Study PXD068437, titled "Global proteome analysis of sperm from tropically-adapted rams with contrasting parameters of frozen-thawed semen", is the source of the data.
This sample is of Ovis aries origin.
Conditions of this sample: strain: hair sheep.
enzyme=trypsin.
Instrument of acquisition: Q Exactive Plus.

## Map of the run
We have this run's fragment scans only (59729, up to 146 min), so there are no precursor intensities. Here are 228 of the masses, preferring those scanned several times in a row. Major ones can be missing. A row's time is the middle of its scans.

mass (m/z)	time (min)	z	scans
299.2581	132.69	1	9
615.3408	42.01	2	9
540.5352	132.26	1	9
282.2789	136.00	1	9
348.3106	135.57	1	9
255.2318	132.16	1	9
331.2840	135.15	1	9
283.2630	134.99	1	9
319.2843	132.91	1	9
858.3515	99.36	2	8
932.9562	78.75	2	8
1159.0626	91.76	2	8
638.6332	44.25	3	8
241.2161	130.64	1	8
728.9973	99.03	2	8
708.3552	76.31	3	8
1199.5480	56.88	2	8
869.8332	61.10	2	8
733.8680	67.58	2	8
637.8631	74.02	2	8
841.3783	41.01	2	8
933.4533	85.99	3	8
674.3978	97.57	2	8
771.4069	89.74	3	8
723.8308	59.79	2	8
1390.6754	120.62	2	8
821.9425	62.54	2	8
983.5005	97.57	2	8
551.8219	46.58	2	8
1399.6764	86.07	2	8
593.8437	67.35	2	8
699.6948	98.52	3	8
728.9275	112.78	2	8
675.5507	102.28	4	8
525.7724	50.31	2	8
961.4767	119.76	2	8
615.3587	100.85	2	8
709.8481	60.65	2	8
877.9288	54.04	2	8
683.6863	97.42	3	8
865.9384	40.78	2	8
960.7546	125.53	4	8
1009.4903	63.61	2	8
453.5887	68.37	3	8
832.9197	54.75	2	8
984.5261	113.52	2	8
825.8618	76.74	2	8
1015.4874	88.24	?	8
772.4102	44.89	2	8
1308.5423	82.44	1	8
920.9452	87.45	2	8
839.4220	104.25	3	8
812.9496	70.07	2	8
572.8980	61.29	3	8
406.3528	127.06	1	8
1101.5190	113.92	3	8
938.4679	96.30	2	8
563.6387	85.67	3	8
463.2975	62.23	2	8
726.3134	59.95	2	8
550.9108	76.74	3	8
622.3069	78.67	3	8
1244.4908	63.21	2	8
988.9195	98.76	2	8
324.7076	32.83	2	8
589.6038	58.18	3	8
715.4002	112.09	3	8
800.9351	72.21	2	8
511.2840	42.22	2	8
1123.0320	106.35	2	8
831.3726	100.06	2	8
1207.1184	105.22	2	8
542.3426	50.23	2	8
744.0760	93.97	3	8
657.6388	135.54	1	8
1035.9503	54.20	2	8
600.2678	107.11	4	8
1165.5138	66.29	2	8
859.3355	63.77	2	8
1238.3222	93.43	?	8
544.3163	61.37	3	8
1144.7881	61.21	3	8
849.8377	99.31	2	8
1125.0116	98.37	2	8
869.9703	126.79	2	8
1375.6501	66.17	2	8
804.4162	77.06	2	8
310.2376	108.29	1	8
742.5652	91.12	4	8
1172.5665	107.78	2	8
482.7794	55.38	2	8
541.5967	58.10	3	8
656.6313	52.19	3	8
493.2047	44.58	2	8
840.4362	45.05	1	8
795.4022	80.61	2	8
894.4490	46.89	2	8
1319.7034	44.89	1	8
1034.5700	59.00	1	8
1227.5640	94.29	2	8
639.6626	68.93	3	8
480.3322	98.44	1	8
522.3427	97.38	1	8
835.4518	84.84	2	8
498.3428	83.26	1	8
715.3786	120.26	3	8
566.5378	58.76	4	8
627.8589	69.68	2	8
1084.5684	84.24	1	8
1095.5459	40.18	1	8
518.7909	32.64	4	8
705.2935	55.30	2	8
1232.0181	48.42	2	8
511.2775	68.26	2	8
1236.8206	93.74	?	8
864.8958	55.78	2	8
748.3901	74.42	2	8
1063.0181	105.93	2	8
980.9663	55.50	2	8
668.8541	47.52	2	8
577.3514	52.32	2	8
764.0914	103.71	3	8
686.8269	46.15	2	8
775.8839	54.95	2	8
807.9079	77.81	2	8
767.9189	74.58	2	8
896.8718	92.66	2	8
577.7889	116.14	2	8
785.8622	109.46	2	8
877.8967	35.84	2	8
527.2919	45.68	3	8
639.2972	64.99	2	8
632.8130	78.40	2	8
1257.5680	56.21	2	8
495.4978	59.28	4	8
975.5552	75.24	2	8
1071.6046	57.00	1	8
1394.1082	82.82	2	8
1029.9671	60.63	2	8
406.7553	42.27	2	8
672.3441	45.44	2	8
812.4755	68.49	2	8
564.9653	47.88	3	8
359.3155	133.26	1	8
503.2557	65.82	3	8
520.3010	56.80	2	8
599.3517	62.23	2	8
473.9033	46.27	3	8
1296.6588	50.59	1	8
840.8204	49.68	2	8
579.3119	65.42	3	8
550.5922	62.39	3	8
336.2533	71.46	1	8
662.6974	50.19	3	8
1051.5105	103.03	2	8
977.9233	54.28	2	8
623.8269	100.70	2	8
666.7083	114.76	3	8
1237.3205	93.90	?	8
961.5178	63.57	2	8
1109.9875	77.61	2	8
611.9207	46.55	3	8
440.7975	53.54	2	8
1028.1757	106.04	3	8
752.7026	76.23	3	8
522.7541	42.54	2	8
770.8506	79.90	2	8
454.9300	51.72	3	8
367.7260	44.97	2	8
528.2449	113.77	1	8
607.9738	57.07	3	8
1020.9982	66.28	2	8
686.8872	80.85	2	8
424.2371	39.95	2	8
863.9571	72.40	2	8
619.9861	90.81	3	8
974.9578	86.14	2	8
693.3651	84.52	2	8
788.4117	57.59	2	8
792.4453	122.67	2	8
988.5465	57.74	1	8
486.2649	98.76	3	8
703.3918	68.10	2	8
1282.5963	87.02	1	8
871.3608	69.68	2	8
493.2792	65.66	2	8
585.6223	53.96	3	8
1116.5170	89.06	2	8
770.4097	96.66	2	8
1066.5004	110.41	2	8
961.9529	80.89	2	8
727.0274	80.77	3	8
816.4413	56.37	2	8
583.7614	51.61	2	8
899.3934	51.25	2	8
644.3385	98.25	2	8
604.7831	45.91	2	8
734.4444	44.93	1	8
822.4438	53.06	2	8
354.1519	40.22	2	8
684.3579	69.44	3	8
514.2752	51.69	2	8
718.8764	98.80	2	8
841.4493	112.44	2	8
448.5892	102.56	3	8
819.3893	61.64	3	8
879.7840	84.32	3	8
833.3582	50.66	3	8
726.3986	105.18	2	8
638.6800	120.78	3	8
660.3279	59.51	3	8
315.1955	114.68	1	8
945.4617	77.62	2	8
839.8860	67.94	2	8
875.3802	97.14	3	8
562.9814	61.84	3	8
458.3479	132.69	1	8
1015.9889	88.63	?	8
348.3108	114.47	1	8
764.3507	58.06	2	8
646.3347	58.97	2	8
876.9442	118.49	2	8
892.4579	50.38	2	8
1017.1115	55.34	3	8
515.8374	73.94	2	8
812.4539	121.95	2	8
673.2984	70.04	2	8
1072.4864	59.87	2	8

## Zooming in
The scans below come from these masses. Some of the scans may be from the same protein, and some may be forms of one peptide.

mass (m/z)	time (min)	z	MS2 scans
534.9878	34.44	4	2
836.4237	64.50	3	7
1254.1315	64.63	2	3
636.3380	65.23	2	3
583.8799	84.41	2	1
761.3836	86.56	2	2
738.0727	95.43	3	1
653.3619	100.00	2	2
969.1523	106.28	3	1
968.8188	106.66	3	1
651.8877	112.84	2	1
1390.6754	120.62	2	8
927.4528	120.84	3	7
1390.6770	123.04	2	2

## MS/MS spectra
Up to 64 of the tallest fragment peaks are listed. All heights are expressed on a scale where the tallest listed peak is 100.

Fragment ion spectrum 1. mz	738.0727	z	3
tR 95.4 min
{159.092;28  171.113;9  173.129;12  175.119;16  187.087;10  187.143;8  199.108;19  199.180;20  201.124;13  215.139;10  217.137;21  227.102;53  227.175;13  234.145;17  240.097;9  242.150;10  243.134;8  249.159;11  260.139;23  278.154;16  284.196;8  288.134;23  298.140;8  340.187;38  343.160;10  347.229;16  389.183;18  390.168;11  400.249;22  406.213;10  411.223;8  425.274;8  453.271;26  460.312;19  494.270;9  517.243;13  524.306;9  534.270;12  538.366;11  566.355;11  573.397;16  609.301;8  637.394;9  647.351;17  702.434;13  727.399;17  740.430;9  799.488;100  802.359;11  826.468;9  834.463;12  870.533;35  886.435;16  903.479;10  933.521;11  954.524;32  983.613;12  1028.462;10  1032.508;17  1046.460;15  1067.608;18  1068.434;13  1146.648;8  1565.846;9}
Peak identities:
278.154  y2
406.213  y3
534.270  y4
647.351  y5
903.479  y7
1032.508  y8
727.399  b6
826.468  b7
954.524  b8
1067.608  b9
1565.846  b13
389.183  y3-17
517.243  y4-17
886.435  y7-17
234.145  b4-17^2
343.160  int(QDV)
Ranked matches:
1. IKLEQDVQILEQQLQQMK | 0.98

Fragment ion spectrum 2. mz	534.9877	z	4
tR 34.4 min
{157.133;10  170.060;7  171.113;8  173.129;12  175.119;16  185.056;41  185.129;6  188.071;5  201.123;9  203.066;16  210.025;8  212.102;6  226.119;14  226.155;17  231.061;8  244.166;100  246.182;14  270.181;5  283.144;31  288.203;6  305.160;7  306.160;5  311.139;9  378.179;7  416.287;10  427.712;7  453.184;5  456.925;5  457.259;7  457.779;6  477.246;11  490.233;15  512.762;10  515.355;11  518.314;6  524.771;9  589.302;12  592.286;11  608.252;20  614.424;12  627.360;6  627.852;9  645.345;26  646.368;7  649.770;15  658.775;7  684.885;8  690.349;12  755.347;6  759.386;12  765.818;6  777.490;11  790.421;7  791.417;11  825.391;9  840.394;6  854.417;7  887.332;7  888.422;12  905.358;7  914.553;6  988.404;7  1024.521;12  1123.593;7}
Peak identities:
244.166  y2
490.233  y4
589.302  y5
690.349  y6
311.139  b2
608.252  b10^2
658.775  b11^2
226.155  y2-18
649.770  b11-18^2
765.818  b13-18^2
283.144  a2
Ranked matches:
1. YFSFHHSHGDTMTVMDPK | 0.90

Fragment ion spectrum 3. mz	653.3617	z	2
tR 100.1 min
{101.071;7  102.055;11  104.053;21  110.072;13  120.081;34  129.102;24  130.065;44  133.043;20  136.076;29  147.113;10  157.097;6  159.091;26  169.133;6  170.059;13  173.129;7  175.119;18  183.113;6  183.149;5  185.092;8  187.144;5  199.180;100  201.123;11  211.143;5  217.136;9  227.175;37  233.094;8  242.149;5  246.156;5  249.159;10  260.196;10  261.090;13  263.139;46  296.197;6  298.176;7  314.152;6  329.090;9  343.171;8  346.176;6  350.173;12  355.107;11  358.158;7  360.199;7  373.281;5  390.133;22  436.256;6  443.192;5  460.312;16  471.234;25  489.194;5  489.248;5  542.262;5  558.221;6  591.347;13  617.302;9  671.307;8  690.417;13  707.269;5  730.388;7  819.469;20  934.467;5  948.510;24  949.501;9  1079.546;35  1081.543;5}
Peak identities:
147.113  y1
260.196  y2
373.281  y3
460.312  y4
591.347  y5
690.417  y6
819.469  y7
948.510  y8
1079.546  y9
227.175  b2
129.102  y1-18
199.180  a2
358.158  int(EEV)
390.133  int(MEE)
102.055  immonium E
104.053  immonium M
Ranked matches:
1. IIMEEVMSLLK | 0.99

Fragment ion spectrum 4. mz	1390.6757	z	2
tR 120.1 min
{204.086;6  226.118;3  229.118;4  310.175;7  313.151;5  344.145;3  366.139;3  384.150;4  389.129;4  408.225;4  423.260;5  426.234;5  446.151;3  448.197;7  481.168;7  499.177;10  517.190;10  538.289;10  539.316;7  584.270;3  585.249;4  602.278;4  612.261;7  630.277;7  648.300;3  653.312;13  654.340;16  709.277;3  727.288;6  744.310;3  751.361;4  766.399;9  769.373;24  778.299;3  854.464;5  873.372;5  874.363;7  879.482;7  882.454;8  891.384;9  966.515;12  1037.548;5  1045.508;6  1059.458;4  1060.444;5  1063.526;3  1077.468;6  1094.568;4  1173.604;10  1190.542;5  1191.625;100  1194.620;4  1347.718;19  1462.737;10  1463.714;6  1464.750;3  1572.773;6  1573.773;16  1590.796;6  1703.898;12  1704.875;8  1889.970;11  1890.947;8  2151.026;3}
Peak identities:
310.175  y2
423.260  y3
538.289  y4
653.312  y5
766.399  y6
879.482  y7
966.515  y8
1037.548  y9
1094.568  y10
1191.625  y11
1347.718  y13
1462.737  y14
1590.796  y15
1703.898  y16
1889.970  y17
517.190  b6
630.277  b7
744.310  b8
891.384  b9
1077.468  b10
1190.542  b11
1173.604  y11-18
1572.773  y15-18
1573.773  y15-17
384.150  b5-18
499.177  b6-18
612.261  b7-18
727.288  b8-17
873.372  b9-18
874.363  b9-17
1059.458  b10-18
1060.444  b10-17
602.278  a7
226.118  int(PGA)
229.118  int(DI)
313.151  int(PGAS)
344.145  int(LDD)
389.129  int(DGTD)
426.234  int(PGASL)
448.197  int(NFW)
539.316  int(PGASLL)
Ranked matches:
1. AGDGTDINFWIQDGVPGASLLDDLYK | 0.99

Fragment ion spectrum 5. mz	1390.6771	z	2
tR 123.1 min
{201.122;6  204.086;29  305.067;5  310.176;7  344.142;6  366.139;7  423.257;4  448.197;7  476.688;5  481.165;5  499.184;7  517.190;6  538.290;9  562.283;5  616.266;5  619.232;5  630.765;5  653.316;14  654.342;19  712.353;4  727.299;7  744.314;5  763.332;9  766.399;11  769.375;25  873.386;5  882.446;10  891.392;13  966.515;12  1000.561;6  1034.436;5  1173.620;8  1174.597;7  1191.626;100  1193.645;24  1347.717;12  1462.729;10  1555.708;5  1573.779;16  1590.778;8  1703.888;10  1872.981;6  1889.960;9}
The same precursor as scan 4, but 3 min later. The peaks in common include scan 4's y6, y8, y11, y13, y14, y15, y16 and y17.
Peak identities:
310.176  y2
423.257  y3
538.290  y4
653.316  y5
766.399  y6
966.515  y8
1191.626  y11
1347.717  y13
1462.729  y14
1590.778  y15
1703.888  y16
1889.960  y17
517.190  b6
744.314  b8
891.392  b9
1173.620  y11-18
1174.597  y11-17
1573.779  y15-17
499.184  b6-18
727.299  b8-17
873.386  b9-18
201.122  int(SL)
448.197  int(NFW)
Ranked matches:
1. AGDGTDINFWIQDGVPGASLLDDLYK | 0.99

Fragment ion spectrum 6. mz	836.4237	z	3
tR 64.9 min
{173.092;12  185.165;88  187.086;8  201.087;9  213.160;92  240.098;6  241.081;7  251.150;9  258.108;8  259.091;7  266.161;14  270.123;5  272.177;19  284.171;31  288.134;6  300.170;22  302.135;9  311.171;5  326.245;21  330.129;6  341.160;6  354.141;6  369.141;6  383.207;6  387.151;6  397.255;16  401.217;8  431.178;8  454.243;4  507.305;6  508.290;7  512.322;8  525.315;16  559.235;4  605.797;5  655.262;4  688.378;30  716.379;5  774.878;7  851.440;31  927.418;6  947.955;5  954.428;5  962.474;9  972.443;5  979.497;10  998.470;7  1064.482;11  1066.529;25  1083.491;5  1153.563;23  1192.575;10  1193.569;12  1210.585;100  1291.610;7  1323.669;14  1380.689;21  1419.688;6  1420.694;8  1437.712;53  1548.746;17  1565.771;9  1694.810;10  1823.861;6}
Peak identities:
284.171  y2
397.255  y3
525.315  y4
688.378  y5
851.440  y6
979.497  y7
1066.529  y8
1153.563  y9
1210.585  y10
605.797  y10^2
1323.669  y11
1380.689  y12
1437.712  y13
1565.771  y14
1694.810  y15
1823.861  y16
947.955  y17^2
998.470  y18^2
213.160  b2
326.245  b3
512.322  b4
266.161  y2-18
507.305  y4-18
508.290  y4-17
962.474  y7-17
1192.575  y10-18
1193.569  y10-17
1420.694  y13-17
1548.746  y14-17
774.878  y14-17^2
185.165  a2
173.092  int(TA)
201.087  int(AE)
240.098  int(EQ-18)
241.081  int(EE-18)
251.150  int(LH)
258.108  int(EQ)
259.091  int(EE)
270.123  int(WT-18)
272.177  int(LW-28)
288.134  int(WT)
300.170  int(LW)
302.135  int(TAE)
330.129  int(AEE)
369.141  int(EEQ-18)
383.207  int(LWT-18)
387.151  int(EEQ)
401.217  int(LWT)
431.178  int(TAEE)
Ranked matches:
1. LVLWTAEEQGGIGSSQYYQLHK | 0.99

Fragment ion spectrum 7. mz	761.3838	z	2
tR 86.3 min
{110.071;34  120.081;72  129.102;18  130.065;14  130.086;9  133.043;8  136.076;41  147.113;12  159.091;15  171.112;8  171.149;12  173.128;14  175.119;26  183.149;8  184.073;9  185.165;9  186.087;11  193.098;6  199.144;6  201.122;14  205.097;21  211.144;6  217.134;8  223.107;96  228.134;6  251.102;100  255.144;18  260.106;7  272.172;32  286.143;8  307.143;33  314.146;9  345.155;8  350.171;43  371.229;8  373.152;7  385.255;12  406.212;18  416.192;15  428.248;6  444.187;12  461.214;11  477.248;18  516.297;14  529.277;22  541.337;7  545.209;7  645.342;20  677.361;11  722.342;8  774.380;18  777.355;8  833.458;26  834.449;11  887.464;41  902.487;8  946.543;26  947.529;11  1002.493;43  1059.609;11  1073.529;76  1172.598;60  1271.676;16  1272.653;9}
Peak identities:
175.119  y1
272.172  y2
385.255  y3
516.297  y4
645.342  y5
774.380  y6
887.464  y7
1002.493  y8
1073.529  y9
1172.598  y10
1271.676  y11
251.102  b2
350.171  b3
255.144  y2-17
223.107  a2
171.112  int(VA)
171.149  int(VV-28)
183.149  int(LP-28)
199.144  int(VV)
211.144  int(LP)
286.143  int(VAD)
136.076  immonium Y
Ranked matches:
1. SYVVADLEEMLPR | 0.99

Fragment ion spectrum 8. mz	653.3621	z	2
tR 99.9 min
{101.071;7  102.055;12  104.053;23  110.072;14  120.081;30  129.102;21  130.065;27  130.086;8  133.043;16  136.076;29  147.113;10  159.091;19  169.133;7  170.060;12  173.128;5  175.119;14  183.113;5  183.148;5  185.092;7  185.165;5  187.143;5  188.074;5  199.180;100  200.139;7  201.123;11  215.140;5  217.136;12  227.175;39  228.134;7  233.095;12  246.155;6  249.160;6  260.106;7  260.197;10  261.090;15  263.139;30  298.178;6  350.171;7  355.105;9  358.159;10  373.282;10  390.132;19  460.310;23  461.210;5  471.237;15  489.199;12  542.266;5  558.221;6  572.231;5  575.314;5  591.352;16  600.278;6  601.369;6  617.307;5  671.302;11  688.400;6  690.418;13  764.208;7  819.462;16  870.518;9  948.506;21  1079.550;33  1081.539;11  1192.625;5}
Same precursor as scan 3 and at about the same time. Recurring here: that scan's y2, y3, y4, y5, y6, y7, y8 and y9.
Peak identities:
147.113  y1
260.197  y2
373.282  y3
460.310  y4
591.352  y5
690.418  y6
819.462  y7
948.506  y8
1079.550  y9
1192.625  y10
227.175  b2
129.102  y1-18
130.086  y1-17
199.180  a2
358.159  int(EEV)
390.132  int(MEE)
489.199  int(MEEV)
102.055  immonium E
104.053  immonium M
Ranked matches:
1. IIMEEVMSLLK | 0.99

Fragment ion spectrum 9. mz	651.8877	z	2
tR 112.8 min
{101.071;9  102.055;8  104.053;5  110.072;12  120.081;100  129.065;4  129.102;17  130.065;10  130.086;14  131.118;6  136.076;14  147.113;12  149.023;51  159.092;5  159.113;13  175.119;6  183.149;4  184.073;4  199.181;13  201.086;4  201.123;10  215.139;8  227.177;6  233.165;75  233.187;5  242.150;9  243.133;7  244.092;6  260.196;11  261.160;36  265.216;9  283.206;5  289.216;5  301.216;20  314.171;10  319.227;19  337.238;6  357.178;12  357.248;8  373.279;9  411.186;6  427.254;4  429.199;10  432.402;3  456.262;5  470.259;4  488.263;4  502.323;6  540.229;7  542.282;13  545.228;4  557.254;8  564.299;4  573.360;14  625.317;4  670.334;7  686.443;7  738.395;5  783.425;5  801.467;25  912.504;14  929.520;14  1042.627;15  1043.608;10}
Peak identities:
147.113  y1
260.196  y2
373.279  y3
502.323  y4
573.360  y5
686.443  y6
801.467  y7
929.520  y8
261.160  b2
129.102  y1-18
130.086  y1-17
912.504  y8-17
456.262  y8-18^2
233.165  a2
199.181  int(LL-28)
201.086  int(AE)
215.139  int(EL-28)
227.177  int(LL)
242.150  int(LQ)
243.133  int(EL)
244.092  int(QD)
314.171  int(IAE)
357.178  int(LQD)
427.254  int(IAEL)
429.199  int(DIAE)
470.259  int(LLQD)
101.071  immonium Q
102.055  immonium E
120.081  immonium F
Ranked matches:
1. FLLQDIAELIK | 0.99

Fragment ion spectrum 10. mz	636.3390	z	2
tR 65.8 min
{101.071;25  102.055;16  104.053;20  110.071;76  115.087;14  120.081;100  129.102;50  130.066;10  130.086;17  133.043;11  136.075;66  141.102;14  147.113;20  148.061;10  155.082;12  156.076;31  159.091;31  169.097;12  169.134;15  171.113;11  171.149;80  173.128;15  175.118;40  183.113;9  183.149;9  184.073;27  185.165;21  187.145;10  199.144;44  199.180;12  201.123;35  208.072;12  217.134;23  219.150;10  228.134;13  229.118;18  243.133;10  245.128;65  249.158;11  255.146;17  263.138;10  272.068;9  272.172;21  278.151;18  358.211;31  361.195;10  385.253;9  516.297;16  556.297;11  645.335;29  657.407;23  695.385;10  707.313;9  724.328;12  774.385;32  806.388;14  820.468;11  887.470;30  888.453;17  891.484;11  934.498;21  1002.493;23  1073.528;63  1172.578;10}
Relative to scan 7, this peptide measures about 250.09 Da lighter. The peaks in common include that scan's y3, y4, y5, y6, y7, y8, y9 and y10.
Peak identities:
175.118  y1
272.172  y2
385.253  y3
516.297  y4
645.335  y5
774.385  y6
887.470  y7
1002.493  y8
1073.528  y9
1172.578  y10
199.144  b2
255.146  y2-17
171.149  a2
102.055  immonium E
104.053  immonium M
Ranked matches:
1. VVADLEEMLPR | 0.99

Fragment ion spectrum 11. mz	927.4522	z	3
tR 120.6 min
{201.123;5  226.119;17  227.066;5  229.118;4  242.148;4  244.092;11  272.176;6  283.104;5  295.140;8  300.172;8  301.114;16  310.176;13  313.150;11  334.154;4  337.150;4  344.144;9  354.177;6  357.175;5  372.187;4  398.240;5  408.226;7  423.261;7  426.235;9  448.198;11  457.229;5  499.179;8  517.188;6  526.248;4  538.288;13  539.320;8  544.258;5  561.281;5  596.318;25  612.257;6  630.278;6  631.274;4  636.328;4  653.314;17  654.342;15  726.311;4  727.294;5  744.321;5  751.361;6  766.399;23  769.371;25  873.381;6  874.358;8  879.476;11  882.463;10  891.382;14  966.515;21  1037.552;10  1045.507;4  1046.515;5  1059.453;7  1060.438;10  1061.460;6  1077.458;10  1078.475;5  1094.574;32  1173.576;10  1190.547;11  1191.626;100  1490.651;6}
Same neutral mass as scan 4, at another charge. The peaks in common include scan 4's y4, y5, y6, y7, y8, y9, y10 and y11.
Peak identities:
310.176  y2
423.261  y3
538.288  y4
653.314  y5
766.399  y6
879.476  y7
966.515  y8
1037.552  y9
1094.574  y10
1191.626  y11
596.318  y11^2
244.092  b3
301.114  b4
517.188  b6
630.278  b7
744.321  b8
891.382  b9
1077.458  b10
1190.547  b11
1490.651  b14
283.104  b4-18
499.179  b6-18
612.257  b7-18
726.311  b8-18
727.294  b8-17
873.381  b9-18
874.358  b9-17
1059.453  b10-18
1060.438  b10-17
201.123  int(SL)
226.119  int(PGA)
229.118  int(DI)
242.148  int(IQ)
272.176  int(WI-28)
300.172  int(WI)
313.150  int(PGAS)
334.154  int(FW)
344.144  int(LDD)
357.175  int(IQD)
426.235  int(PGASL)
448.198  int(NFW)
457.229  int(LLDD)
539.320  int(PGASLL)
561.281  int(INFW)
Ranked matches:
1. AGDGTDINFWIQDGVPGASLLDDLYK | 0.99

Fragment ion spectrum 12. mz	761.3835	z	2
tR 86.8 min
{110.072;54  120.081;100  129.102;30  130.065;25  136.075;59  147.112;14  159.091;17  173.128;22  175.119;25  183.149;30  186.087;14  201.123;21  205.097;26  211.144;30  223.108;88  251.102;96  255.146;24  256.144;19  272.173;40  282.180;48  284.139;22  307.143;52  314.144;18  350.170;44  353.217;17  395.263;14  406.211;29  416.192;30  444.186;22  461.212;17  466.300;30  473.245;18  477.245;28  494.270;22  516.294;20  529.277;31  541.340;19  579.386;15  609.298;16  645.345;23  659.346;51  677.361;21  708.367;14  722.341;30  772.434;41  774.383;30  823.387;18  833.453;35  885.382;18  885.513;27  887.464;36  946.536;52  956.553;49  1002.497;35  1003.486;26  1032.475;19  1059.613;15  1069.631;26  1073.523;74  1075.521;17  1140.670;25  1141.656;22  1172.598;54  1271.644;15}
The same precursor as scan 7. Recurring here: scan 7's y2, y4, y5, y6, y7, y8, y9 and y10.
Peak identities:
175.119  y1
272.173  y2
516.294  y4
645.345  y5
774.383  y6
887.464  y7
1002.497  y8
1073.523  y9
1172.598  y10
1271.644  y11
251.102  b2
350.170  b3
255.146  y2-17
223.108  a2
136.075  immonium Y
Ranked matches:
1. SYVVADLEEMLPR | 0.99

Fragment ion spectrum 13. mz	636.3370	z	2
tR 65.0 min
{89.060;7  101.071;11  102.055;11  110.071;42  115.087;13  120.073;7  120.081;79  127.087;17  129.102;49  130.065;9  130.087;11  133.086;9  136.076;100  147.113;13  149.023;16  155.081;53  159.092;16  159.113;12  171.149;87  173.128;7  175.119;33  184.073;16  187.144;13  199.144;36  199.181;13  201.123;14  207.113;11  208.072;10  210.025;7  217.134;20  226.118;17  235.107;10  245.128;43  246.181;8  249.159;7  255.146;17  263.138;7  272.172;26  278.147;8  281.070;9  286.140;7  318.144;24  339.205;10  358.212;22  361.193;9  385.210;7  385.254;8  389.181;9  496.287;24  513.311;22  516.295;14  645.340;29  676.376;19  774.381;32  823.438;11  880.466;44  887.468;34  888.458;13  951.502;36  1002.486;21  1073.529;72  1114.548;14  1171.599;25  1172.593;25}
The same precursor as scan 10. Shared peaks include scan 10's y3, y4, y5, y6, y7, y8, y9 and y10.
Peak identities:
175.119  y1
272.172  y2
385.254  y3
516.295  y4
645.340  y5
774.381  y6
887.468  y7
1002.486  y8
1073.529  y9
1172.593  y10
199.144  b2
385.210  b4
255.146  y2-17
171.149  a2
286.140  int(VAD)
102.055  immonium E
Ranked matches:
1. VVADLEEMLPR | 0.99

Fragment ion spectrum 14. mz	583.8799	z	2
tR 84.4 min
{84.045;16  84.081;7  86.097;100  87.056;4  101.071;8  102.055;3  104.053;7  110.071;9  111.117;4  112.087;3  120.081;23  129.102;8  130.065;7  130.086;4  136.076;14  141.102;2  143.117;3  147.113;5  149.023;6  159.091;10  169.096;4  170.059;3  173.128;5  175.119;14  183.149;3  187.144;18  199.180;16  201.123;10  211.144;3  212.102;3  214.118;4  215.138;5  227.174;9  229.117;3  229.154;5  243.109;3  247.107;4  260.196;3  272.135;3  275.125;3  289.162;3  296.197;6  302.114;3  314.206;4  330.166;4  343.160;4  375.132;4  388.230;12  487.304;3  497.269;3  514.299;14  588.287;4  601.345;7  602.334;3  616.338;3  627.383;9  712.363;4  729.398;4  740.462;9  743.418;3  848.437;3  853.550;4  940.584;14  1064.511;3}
Peak identities:
175.119  y1
514.299  y4
627.383  y5
740.462  y6
853.550  y7
940.584  y8
227.174  b2
314.206  b3
497.269  y4-17
296.197  b3-18
199.180  a2
173.128  int(LS-28)
183.149  int(LP-28)
201.123  int(LS)
211.144  int(LP)
84.045  immonium E-18
86.097  immonium L/I
102.055  immonium E
112.087  immonium R-17
Ranked matches:
1. LLSLLLPLER | 0.99

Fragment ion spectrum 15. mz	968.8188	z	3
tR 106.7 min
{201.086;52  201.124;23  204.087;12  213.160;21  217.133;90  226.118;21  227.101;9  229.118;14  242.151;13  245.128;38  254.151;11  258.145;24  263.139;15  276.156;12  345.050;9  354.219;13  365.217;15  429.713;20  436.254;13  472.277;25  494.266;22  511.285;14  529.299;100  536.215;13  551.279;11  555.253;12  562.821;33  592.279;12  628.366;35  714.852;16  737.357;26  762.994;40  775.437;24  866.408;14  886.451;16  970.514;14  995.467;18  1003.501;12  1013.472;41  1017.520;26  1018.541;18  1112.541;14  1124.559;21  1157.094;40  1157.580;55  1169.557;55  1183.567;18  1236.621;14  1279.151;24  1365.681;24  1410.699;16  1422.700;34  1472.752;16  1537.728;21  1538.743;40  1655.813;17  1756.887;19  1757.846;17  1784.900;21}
Peak identities:
276.156  y2
472.277  y4
529.299  y5
628.366  y6
775.437  y7
1157.094  y20^2
1279.151  y22^2
201.086  b2
592.279  b5
258.145  y2-18
511.285  y5-18
254.151  int(VGP)
Ranked matches:
1. EAFPFPEISRDELNEINQFVGPVEK | 0.90

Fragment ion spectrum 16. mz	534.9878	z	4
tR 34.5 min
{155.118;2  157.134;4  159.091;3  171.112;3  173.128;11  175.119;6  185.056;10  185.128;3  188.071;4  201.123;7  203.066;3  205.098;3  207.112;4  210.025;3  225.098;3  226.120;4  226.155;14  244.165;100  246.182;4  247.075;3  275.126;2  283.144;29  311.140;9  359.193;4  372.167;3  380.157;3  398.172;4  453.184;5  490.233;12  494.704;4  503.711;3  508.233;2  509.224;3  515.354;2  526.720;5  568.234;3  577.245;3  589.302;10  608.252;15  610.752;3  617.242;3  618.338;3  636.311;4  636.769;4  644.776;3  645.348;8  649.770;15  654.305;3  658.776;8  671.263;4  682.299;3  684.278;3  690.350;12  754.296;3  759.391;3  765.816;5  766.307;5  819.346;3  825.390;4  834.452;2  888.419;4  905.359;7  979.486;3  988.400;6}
Same precursor as scan 2 and at about the same time. Shared peaks include scan 2's b2, b10^2, b11^2, y2, y4, y5 and y6.
Peak identities:
244.165  y2
359.193  y3
490.233  y4
589.302  y5
690.350  y6
311.140  b2
398.172  b3
682.299  b5
608.252  b10^2
658.776  b11^2
226.155  y2-18
380.157  b3-18
649.770  b11-18^2
765.816  b13-18^2
283.144  a2
654.305  a5
173.128  int(TV-28)
201.123  int(TV)
225.098  int(HS)
247.075  int(MD)
275.126  int(HH)
372.167  int(SFH)
509.224  int(SFHH)
Ranked matches:
1. YFSFHHSHGDTMTVMDPK | 0.99

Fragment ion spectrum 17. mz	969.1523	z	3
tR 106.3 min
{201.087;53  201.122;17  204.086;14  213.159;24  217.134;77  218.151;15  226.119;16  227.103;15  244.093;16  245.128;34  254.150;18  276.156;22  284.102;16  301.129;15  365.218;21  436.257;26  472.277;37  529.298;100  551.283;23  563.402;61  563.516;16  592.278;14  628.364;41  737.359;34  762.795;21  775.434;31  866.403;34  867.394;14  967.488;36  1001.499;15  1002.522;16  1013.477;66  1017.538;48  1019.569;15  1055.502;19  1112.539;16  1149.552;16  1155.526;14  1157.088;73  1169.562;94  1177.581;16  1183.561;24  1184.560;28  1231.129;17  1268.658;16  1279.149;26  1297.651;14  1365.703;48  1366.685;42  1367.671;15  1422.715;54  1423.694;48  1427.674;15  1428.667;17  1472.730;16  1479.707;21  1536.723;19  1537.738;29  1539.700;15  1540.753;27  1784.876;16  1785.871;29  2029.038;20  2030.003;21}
Peak identities:
276.156  y2
472.277  y4
529.298  y5
628.364  y6
775.434  y7
1017.538  y9
1157.088  y20^2
1279.149  y22^2
201.087  b2
592.278  b5
254.150  int(VGP)
Ranked matches:
1. EAFPFPEISRDELNEINQFVGPVEK selected as M+1 | 0.90

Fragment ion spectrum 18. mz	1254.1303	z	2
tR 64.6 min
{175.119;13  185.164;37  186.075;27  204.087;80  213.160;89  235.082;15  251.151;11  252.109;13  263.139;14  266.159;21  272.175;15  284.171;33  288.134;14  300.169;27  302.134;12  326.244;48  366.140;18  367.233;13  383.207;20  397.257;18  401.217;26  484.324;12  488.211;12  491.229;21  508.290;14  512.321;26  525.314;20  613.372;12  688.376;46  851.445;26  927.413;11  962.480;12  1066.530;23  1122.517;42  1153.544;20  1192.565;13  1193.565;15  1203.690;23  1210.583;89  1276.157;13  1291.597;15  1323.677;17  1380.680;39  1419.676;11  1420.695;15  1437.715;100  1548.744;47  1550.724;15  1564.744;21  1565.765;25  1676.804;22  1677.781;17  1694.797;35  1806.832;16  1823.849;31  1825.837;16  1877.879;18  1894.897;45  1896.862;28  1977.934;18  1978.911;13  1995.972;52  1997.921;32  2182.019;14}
The same neutral mass as scan 6, at another charge and at about the same time. The peaks in common include that scan's y9, y10, y11, y12, y13, y14, y15 and y16.
Peak identities:
284.171  y2
397.257  y3
525.314  y4
688.376  y5
851.445  y6
1066.530  y8
1153.544  y9
1210.583  y10
1323.677  y11
1380.680  y12
1437.715  y13
1565.765  y14
1694.797  y15
1823.849  y16
1894.897  y17
1995.972  y18
2182.019  y19
213.160  b2
326.244  b3
512.321  b4
613.372  b5
266.159  y2-18
508.290  y4-17
962.480  y7-17
1192.565  y10-18
1193.565  y10-17
1419.676  y13-18
1420.695  y13-17
1548.744  y14-17
1676.804  y15-18
1677.781  y15-17
1806.832  y16-17
1877.879  y17-17
1977.934  y18-18
1978.911  y18-17
185.164  a2
484.324  a4
251.151  int(LH)
272.175  int(LW-28)
288.134  int(WT)
300.169  int(LW)
302.134  int(TAE)
383.207  int(LWT-18)
401.217  int(LWT)
488.211  int(WTAE)
Ranked matches:
1. LVLWTAEEQGGIGSSQYYQLHK | 0.99

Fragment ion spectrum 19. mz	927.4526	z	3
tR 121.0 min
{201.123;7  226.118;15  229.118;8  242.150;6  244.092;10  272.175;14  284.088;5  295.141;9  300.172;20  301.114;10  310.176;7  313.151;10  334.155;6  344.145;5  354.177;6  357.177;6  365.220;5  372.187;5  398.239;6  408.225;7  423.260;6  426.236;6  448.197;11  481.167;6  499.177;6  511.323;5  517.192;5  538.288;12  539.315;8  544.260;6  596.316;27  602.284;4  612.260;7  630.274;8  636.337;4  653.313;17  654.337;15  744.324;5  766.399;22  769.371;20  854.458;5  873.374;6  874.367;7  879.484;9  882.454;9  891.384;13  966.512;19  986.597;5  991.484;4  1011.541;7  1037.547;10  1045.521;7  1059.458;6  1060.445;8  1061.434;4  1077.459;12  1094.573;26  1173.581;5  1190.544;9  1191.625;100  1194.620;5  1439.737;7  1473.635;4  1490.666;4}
Same neutral mass as scan 4, in a different charge state. The peaks in common include scan 4's y4, y5, y6, y7, y8, y9, y10 and y11.
Peak identities:
310.176  y2
423.260  y3
538.288  y4
653.313  y5
766.399  y6
879.484  y7
966.512  y8
1037.547  y9
1094.573  y10
1191.625  y11
596.316  y11^2
244.092  b3
301.114  b4
517.192  b6
630.274  b7
744.324  b8
891.384  b9
1077.459  b10
1190.544  b11
1490.666  b14
499.177  b6-18
612.260  b7-18
873.374  b9-18
874.367  b9-17
1059.458  b10-18
1060.445  b10-17
1473.635  b14-17
201.123  int(SL)
226.118  int(PGA)
229.118  int(DI)
242.150  int(IQ)
272.175  int(WI-28)
300.172  int(WI)
313.151  int(PGAS)
334.155  int(FW)
344.145  int(LDD)
357.177  int(IQD)
426.236  int(PGASL)
448.197  int(NFW)
539.315  int(PGASLL)
Ranked matches:
1. AGDGTDINFWIQDGVPGASLLDDLYK | 0.99

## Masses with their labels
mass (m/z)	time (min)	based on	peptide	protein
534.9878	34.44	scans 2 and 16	YFSFHHSHGDTMTVMDPK	CPQ
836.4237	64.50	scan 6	LVLWTAEEQGGIGSSQYYQLHK	CPQ
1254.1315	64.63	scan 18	LVLWTAEEQGGIGSSQYYQLHK	CPQ
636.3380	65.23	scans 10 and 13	VVADLEEMLPR	CPQ
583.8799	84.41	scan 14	LLSLLLPLER	Dynein regulatory complex protein 1 (A0A836AIX7)
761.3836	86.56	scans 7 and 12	SYVVADLEEMLPR	CPQ
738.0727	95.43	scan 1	IKLEQDVQILEQQLQQMK	Dynein regulatory complex protein 1 (A0A836AIX7)
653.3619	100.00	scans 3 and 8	IIMEEVMSLLK	CPQ
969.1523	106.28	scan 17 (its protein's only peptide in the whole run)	EAFPFPEISRDELNEINQFVGPVEK selected as M+1	Complex I assembly factor ACAD9, mitochondrial (A0A835ZNZ1) (rests on one peptide)
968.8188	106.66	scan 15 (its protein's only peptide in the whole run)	EAFPFPEISRDELNEINQFVGPVEK	Complex I assembly factor ACAD9, mitochondrial (A0A835ZNZ1) (rests on one peptide)
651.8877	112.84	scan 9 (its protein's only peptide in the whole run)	FLLQDIAELIK	SIRT3 (rests on one peptide)
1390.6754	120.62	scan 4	AGDGTDINFWIQDGVPGASLLDDLYK	CPQ
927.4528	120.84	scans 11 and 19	AGDGTDINFWIQDGVPGASLLDDLYK	CPQ
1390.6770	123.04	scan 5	AGDGTDINFWIQDGVPGASLLDDLYK	CPQ

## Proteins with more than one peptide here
- Scans 1 and 14: 2 peptides of Dynein regulatory complex protein 1 (JEQ12_013719, A0A836AIX7). These scans cover residues 289-306 and 511-520 of its 712 residues.
- Scans 2, 3, 4, 5, 6, 7, 8, 10, 11, 12, 13, 16, 18 and 19: 6 peptides of Carboxypeptidase Q (CPQ, A0AC11ASC3). These scans cover residues 356-377, 409-419, 429-472 and 485-497 of its 498 residues.